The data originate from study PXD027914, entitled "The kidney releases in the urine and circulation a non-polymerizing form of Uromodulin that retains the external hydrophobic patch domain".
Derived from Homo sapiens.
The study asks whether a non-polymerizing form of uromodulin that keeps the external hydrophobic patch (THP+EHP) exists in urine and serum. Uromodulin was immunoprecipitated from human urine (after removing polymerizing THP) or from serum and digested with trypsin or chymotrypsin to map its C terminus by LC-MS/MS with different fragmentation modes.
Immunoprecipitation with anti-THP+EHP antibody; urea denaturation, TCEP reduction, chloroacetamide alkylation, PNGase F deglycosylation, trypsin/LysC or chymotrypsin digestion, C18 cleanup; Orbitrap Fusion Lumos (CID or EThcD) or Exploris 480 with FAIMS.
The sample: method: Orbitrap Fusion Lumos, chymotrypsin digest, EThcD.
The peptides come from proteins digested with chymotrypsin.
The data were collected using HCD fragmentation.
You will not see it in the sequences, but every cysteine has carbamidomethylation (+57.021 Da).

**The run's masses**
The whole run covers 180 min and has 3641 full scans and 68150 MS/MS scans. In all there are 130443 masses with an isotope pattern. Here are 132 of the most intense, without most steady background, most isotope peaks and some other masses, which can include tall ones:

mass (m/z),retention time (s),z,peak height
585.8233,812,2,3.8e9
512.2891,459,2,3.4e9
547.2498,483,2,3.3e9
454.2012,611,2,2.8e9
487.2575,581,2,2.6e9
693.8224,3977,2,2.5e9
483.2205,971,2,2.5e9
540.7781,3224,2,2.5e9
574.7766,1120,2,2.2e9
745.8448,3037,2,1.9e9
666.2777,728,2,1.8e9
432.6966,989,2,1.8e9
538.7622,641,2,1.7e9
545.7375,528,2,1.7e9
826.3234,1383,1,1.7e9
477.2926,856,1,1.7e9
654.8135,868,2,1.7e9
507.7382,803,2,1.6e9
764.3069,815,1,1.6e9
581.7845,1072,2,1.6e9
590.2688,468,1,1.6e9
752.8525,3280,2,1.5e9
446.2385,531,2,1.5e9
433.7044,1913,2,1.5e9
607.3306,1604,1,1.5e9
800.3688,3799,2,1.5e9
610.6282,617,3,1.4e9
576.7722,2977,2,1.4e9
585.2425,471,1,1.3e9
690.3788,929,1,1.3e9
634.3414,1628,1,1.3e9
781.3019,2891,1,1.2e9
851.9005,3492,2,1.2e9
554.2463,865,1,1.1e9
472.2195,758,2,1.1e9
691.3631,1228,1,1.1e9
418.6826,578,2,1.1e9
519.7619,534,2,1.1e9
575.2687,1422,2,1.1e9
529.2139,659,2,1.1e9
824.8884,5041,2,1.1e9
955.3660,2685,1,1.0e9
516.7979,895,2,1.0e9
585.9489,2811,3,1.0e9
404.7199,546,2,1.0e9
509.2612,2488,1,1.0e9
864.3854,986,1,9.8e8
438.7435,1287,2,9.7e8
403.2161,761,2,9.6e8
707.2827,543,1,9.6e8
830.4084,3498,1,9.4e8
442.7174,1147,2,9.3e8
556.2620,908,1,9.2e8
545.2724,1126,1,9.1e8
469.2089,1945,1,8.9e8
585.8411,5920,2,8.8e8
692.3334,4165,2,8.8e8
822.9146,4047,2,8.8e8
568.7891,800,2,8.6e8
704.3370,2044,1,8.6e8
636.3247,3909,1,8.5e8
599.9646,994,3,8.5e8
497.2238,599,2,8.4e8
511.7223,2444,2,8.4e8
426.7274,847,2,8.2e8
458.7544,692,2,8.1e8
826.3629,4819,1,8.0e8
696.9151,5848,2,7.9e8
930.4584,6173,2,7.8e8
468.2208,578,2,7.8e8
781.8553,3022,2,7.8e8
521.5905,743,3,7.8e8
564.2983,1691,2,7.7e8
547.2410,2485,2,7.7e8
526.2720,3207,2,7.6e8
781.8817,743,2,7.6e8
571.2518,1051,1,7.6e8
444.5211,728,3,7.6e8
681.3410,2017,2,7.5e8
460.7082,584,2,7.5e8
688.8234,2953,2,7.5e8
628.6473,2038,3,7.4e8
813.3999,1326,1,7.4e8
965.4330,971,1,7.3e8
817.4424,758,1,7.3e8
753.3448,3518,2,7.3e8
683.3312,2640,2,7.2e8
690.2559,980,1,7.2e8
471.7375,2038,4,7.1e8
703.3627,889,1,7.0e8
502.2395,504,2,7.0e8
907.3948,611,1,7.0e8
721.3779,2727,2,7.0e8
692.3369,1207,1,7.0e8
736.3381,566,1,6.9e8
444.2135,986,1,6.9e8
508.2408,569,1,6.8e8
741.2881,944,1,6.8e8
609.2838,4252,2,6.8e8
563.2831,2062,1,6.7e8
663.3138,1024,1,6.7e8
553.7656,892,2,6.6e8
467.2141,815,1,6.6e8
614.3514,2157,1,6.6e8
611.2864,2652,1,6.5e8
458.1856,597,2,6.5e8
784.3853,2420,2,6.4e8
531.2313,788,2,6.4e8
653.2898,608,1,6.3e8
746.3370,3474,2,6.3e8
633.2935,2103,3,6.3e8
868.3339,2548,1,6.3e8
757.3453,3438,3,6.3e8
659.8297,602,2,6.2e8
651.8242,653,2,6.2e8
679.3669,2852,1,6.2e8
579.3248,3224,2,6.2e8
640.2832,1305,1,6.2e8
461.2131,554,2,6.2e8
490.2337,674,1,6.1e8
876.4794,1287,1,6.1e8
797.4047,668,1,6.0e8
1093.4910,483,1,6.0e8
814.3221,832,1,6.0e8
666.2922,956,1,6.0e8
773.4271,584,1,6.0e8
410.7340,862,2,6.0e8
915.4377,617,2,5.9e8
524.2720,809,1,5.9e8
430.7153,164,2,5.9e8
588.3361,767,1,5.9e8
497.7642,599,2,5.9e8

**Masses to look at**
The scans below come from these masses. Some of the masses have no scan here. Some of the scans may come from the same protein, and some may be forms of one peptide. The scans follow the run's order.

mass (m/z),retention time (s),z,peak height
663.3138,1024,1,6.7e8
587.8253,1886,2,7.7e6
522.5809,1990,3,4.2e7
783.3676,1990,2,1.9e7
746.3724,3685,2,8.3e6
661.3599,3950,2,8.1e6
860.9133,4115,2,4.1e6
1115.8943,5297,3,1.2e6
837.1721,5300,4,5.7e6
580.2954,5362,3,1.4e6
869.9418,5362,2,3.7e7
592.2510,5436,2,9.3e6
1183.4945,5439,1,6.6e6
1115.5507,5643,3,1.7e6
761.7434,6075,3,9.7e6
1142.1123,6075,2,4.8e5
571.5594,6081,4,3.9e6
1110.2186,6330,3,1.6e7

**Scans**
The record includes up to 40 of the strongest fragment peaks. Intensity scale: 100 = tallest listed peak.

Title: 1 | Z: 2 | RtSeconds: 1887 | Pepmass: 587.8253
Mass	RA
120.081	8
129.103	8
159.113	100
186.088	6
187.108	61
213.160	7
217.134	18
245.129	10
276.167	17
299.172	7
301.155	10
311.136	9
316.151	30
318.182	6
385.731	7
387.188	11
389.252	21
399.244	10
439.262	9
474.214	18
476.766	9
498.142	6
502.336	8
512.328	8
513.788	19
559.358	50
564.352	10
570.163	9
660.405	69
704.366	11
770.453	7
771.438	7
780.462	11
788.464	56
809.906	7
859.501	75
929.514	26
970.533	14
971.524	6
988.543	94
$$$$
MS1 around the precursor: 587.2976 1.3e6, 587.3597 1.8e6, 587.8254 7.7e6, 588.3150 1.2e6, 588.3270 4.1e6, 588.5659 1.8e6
Putative peptide: SVEAQTGIIRT - very strong, 99%
Protein: Cadherin-11 (CDH11, P55287)
Explained peaks: a2 159.113, y9 988.543, y8 859.501, y6 660.405, b2 187.108, y7 788.464, y5 559.358, b3 316.151, y3 389.252, y2 276.167, y9-H2O 970.533, b4 387.188, y4 502.336, y7-H2O^2 385.731, y7-NH3 771.438, y7-H2O 770.453, y9-NH3 971.524

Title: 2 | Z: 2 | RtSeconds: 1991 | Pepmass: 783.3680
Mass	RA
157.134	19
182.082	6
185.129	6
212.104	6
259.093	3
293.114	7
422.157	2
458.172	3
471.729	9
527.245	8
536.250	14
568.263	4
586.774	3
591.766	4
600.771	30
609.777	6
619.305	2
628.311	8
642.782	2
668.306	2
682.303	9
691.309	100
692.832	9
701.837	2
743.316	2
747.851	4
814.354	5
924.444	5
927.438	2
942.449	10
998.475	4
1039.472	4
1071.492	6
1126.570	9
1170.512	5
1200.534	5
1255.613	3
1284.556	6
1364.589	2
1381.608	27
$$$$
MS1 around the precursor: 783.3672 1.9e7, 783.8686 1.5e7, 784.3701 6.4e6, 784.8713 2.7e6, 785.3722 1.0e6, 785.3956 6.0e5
Putative peptide: ALPNMDREAKEEY - very strong, 99%
Protein: Cadherin-11 (CDH11, P55287) (or a close relative)
Explained peaks: y11^2 691.309, y11 1381.608, a2 157.134, y11-H2O^2 682.303, b12^2 692.832, b10 1126.570, b11^2 628.311, y2-H2O 293.114, y1 182.082, b2 185.129, y10 1284.556, internal-PN 212.104, y7 924.444, y9 1170.512, y12^2 747.851, b9 998.475, y8 1039.472, y4 568.263, internal-PNMD 458.172, b11 1255.613, internal-EE 259.093, b11-H2O^2 619.305, b8 927.438, y11-NH3 1364.589, internal-PNMDRE 743.316, y10^2 642.782, y3-H2O 422.157

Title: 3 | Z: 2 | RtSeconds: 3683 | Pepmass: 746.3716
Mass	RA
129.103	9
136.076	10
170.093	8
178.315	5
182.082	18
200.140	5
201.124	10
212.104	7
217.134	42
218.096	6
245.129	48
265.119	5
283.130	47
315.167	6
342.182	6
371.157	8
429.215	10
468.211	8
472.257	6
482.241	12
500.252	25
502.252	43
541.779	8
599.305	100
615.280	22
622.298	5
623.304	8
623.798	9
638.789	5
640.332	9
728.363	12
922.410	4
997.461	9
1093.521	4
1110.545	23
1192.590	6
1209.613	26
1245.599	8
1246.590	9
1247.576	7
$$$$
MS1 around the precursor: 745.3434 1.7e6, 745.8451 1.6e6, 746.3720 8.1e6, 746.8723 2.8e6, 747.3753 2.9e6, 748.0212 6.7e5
Putative peptide: AKDPDIGENGLVTY - very strong, 99%
Protein: Cadherin-11 (CDH11, P55287)
Explained peaks: y2 283.130, b12 1209.613, b11 1110.545, y1 182.082, imm Y 136.076, b6 640.332, b10 997.461, b6-NH3 623.304, b3 315.167, b12-NH3 1192.590, b2 200.140, y2-H2O 265.119, b11-NH3 1093.521

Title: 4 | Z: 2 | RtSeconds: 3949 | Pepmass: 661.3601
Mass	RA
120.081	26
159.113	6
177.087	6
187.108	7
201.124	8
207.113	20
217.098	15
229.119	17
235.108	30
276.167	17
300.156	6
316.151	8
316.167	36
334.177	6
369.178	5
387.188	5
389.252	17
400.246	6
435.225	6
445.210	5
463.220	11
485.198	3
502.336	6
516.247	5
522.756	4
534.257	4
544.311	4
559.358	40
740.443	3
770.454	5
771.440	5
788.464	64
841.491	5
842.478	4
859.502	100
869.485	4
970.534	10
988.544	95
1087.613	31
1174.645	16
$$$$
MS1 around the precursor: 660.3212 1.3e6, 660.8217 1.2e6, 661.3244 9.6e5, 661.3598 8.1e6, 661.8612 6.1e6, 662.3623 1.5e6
Compared with scan 1, this peptide measures about 147.07 Da heavier. Shared peaks include scan 1's y2, y3, y4, y5, y7, y8 and y9. Moved by the same mass: that scan's b2 to 334.177 (b3 here), b3 to 463.220 (b4 here), b4 to 534.257 (b5 here).
Putative peptide: FSVEAQTGIIRT - very strong, 99%
Protein: Cadherin-11 (CDH11, P55287)
Explained peaks: y8 859.502, y9 988.544, y7 788.464, y5 559.358, b3-H2O 316.167, y10 1087.613, b2 235.108, imm F 120.081, a2 207.113, y3 389.252, y2 276.167, internal-VE 229.119, y11 1174.645, b2-H2O 217.098, b4 463.220, y9-H2O 970.534, internal-SVE 316.151, internal-VE-CO 201.124, internal-SV 187.108, y4 502.336, internal-SV-CO 159.113, a4 435.225, internal-VEA 300.156, b3 334.177, y7-H2O 770.454, y7-NH3 771.440, internal-SVEA 387.188, b5-H2O 516.247, y8-H2O 841.491, b4-H2O 445.210, y8-NH3 842.478, b5 534.257, y10^2 544.311

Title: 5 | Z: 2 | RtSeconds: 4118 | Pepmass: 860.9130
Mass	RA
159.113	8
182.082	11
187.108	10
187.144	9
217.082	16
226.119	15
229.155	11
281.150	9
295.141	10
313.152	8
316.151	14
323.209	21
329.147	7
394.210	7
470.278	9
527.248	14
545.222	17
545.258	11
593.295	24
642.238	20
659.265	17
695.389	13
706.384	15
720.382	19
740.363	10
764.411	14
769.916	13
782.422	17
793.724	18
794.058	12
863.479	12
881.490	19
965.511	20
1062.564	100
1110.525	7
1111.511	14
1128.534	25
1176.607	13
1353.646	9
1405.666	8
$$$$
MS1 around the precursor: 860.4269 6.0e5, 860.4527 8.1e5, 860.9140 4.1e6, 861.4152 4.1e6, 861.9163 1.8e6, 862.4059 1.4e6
Putative peptide: TDVNDNPPKFPQSVY - very strong, 99%
Protein: Cadherin-11 (CDH11, P55287)
Explained peaks: y9 1062.564, b10 1128.534, y5 593.295, internal-PPK 323.209, b6-NH3 642.238, y8 965.511, b5 545.222, b6 659.265, b2 217.082, internal-PQ 226.119, b10-NH3 1111.511, b3 316.151, y10 1176.607, internal-PPKFPQ 695.389, y1 182.082, internal-SV 187.108, internal-PQS-H2O 295.141, y6 740.363, y2 281.150, internal-PPKF 470.278, b12 1353.646, internal-SV-CO 159.113, y12 1405.666, internal-PQS 313.152, internal-DVN 329.147, b10-H2O 1110.525

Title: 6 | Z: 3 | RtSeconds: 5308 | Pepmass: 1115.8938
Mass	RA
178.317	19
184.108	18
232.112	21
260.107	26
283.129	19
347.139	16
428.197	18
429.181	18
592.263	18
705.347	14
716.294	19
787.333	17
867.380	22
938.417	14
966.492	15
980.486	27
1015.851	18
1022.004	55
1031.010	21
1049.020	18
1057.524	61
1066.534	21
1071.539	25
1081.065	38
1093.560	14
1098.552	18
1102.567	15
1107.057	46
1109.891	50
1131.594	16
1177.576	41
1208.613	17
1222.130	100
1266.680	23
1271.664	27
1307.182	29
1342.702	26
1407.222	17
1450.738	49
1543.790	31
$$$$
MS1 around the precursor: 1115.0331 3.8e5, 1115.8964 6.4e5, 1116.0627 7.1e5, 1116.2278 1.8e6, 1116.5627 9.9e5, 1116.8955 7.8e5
Putative peptide: QMSVSEAAVPGEEVGRVKAKDPDIGENGLVTY - strong, 90%
Protein: Cadherin-11 (CDH11, P55287)
Explained peaks: y23^2 1222.130, p-H2O^3 1109.891, y28^2 1450.738, y11 1177.576, y30^2 1543.790, y25^2 1307.182, y24^2 1271.664, b2 260.107, y26^2 1342.702, a2 232.112, b7-NH3 716.294, y2 283.129, b4-NH3 429.181, b4-H2O 428.197, b8-NH3 787.333, y27^2 1407.222, b3 347.139

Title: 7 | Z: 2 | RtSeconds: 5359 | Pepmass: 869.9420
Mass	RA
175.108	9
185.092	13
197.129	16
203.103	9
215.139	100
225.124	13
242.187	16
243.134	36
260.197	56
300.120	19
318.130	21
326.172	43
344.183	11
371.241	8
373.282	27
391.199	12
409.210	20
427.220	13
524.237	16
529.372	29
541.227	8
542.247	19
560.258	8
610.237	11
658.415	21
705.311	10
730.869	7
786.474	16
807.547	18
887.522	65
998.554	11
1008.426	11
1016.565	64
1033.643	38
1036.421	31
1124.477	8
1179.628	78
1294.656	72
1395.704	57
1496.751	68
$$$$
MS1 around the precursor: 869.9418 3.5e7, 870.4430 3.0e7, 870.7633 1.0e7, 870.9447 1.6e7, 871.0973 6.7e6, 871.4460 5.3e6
Putative peptide: EITTDYETQEGVIKL - very strong, 99%
Protein: Cadherin-11 (CDH11, P55287)
Explained peaks: a2 215.139, y10 1179.628, y11 1294.656, y13 1496.751, y8 887.522, y9 1016.565, y12 1395.704, y2 260.197, b3-H2O 326.172, b2 243.134, y5 529.372, y3 373.282, internal-TTD 318.130, y6 658.415, internal-TTD-H2O 300.120, b5-H2O 542.247, y2-H2O 242.187, y7 786.474, b2-H2O 225.124, internal-TT-H2O 185.092, b4-H2O 427.220, b3 344.183, y9-H2O 998.554, b6-H2O 705.311, internal-TT 203.103, internal-TT-CO 175.108, b5 560.258

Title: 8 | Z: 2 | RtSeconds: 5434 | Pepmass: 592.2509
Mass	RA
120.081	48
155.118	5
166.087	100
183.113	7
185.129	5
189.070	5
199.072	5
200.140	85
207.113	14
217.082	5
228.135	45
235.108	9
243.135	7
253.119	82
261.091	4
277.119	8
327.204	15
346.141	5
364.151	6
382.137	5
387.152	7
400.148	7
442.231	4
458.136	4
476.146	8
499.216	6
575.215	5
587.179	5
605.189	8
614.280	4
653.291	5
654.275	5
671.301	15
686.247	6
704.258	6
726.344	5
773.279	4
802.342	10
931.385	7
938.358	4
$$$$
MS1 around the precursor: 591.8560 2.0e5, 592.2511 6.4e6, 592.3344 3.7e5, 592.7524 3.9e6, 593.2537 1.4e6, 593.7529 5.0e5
Putative peptide: NIVDGDGMESF - very strong, 99%
Protein: Cadherin-11 (CDH11, P55287)
Explained peaks: y1 166.087, a2 200.140, y2 253.119, imm F 120.081, b2 228.135, b3 327.204, b7 671.301, b8 802.342, y2-H2O 235.108, internal-VDGD 387.152, b9 931.385, y3-H2O 364.151, b7-NH3 654.275, b7-H2O 653.291, internal-ES 217.082, internal-GM 189.070, internal-ES-H2O 199.072, internal-ME 261.091, y9-H2O 938.358, b6 614.280, b4 442.231

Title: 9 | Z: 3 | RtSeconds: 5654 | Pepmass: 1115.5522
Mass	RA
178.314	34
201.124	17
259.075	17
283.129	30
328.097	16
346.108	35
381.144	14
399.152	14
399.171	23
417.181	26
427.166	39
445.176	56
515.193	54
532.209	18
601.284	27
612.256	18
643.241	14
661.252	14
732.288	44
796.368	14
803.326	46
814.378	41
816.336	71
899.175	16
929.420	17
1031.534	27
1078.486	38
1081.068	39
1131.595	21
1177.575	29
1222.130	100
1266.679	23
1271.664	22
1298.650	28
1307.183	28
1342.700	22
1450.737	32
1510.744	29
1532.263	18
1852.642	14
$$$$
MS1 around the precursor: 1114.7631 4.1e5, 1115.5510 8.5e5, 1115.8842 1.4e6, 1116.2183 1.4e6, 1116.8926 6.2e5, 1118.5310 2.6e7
Compared with scan 6, the neutral mass is about 1.02 Da lighter. The peaks in common include that scan's y2, y11, y23^2, y24^2, y25^2, y26^2 and y28^2. Shifted by that mass: scan 6's b2 to 259.075, b3 to 346.108.
Putative peptide: (pyro)-QM(ox)SVSEAAVPGEEVGRVKAKDPDIGENGLVTY - strong, 90%
Protein: Cadherin-11 (CDH11, P55287)
Explained peaks: y23^2 1222.130, b4 445.176, b8 803.326, b7 732.288, b4-H2O 427.166, b3 346.108, y28^2 1450.737, y2 283.129, y11 1177.575, y25^2 1307.183, a4 417.181, y26^2 1342.700, y24^2 1271.664, b5 532.209, b2 259.075, internal-VT 201.124, b3-H2O 328.097, b6-H2O 643.241, b6 661.252

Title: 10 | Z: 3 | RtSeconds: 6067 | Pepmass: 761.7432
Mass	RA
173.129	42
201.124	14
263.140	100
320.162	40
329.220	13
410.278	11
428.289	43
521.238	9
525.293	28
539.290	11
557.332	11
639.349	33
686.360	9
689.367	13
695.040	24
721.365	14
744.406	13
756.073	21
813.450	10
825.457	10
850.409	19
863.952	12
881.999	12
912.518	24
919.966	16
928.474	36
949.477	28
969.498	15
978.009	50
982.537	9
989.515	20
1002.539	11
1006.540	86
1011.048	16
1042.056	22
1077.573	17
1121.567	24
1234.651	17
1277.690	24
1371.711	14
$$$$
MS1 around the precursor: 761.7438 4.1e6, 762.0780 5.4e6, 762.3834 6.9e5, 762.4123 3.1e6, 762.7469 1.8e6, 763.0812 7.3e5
Putative peptide: SLKVEAANVHIDPKFISNGPF - very strong, 99%
Protein: Cadherin-11 (CDH11, P55287)
Explained peaks: y2 263.140, y9 1006.540, y18^2 978.009, b4 428.289, a2 173.129, y3 320.162, y17^2 928.474, b12^2 639.349, b10^2 525.293, y19^3 695.040, b12 1277.690, y10 1121.567, b9 912.518, y19^2 1042.056, p-NH3^3 756.073, y9-NH3 989.515, y11 1234.651, b19^2 1011.048, y17-NH3^2 919.966, y18-NH3^2 969.498, y12 1371.711, b2 201.124, b3 329.220, y16^2 863.952, b16^2 881.999, b5 557.332, b19-NH3^2 1002.539, b4-H2O 410.278, b8 813.450, b15^2 825.457, y12^2 686.360, y5 521.238, b18^2 982.537

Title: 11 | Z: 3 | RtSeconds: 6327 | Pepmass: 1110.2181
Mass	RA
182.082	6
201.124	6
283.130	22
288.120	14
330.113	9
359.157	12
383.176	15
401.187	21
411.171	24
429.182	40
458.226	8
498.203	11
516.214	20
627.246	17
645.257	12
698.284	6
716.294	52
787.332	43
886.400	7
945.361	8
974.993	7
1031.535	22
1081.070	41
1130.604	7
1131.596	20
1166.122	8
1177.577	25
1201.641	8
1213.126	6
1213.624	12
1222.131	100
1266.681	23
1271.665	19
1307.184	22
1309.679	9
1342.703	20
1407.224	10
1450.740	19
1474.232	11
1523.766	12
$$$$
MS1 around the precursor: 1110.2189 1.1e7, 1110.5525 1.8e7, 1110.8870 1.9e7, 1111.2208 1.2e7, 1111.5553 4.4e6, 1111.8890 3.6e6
Compared with scan 9, the neutral mass is about 16.00 Da lighter. Recurring here: that scan's y2, y11, y23^2, y24^2, y25^2, y26^2 and y28^2. Shifted by that mass: scan 9's b3 to 330.113, b4 to 429.182, b5 to 516.214, b6 to 645.257, b7 to 716.294.
Putative peptide: (pyro)-QMSVSEAAVPGEEVGRVKAKDPDIGENGLVTY - strong, 90%
Protein: Cadherin-11 (CDH11, P55287)
Explained peaks: y23^2 1222.131, b7 716.294, b8 787.332, b4 429.182, y11 1177.577, b4-H2O 411.171, y25^2 1307.184, y2 283.130, a4 401.187, b5 516.214, y26^2 1342.703, y24^2 1271.665, y28^2 1450.740, b6-H2O 627.246, internal-SEA 288.120, b30^2 1523.766, y23-NH3^2 1213.624, b6 645.257, internal-SEAA 359.157, b29^2 1474.232, b5-H2O 498.203, y27^2 1407.224, b3 330.113, b9 886.400, internal-VT 201.124, b7-H2O 698.284, y23-H2O^2 1213.126, y1 182.082

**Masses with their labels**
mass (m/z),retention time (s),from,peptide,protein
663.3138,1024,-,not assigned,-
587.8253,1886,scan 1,SVEAQTGIIRT,CDH11
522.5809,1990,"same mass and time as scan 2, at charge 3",ALPNMDREAKEEY,CDH11 (or a close relative)
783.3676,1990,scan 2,ALPNMDREAKEEY,CDH11 (or a close relative)
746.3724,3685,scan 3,AKDPDIGENGLVTY,CDH11
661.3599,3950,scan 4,FSVEAQTGIIRT,CDH11
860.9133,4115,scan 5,TDVNDNPPKFPQSVY,CDH11
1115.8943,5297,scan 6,QMSVSEAAVPGEEVGRVKAKDPDIGENGLVTY,CDH11
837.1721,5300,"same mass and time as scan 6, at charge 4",QMSVSEAAVPGEEVGRVKAKDPDIGENGLVTY,CDH11
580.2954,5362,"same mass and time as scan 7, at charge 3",EITTDYETQEGVIKL,CDH11
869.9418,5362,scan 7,EITTDYETQEGVIKL,CDH11
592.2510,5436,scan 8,NIVDGDGMESF,CDH11
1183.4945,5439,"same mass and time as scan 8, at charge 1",NIVDGDGMESF,CDH11
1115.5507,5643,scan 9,(pyro)-QM(ox)SVSEAAVPGEEVGRVKAKDPDIGENGLVTY,CDH11
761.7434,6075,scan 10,SLKVEAANVHIDPKFISNGPF,CDH11
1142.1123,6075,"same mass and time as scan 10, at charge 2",SLKVEAANVHIDPKFISNGPF,CDH11
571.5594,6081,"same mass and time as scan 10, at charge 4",SLKVEAANVHIDPKFISNGPF,CDH11
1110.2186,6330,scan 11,(pyro)-QMSVSEAAVPGEEVGRVKAKDPDIGENGLVTY,CDH11

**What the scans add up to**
- Scans 1, 2, 3, 4, 5, 6, 7, 8, 9, 10 and 11: 9 peptides of Cadherin-11 (CDH11, P55287). These scans cover residues 208-232, 259-331 and 344-364 of its 796 residues. 1 of the peptides could also come from a close relative.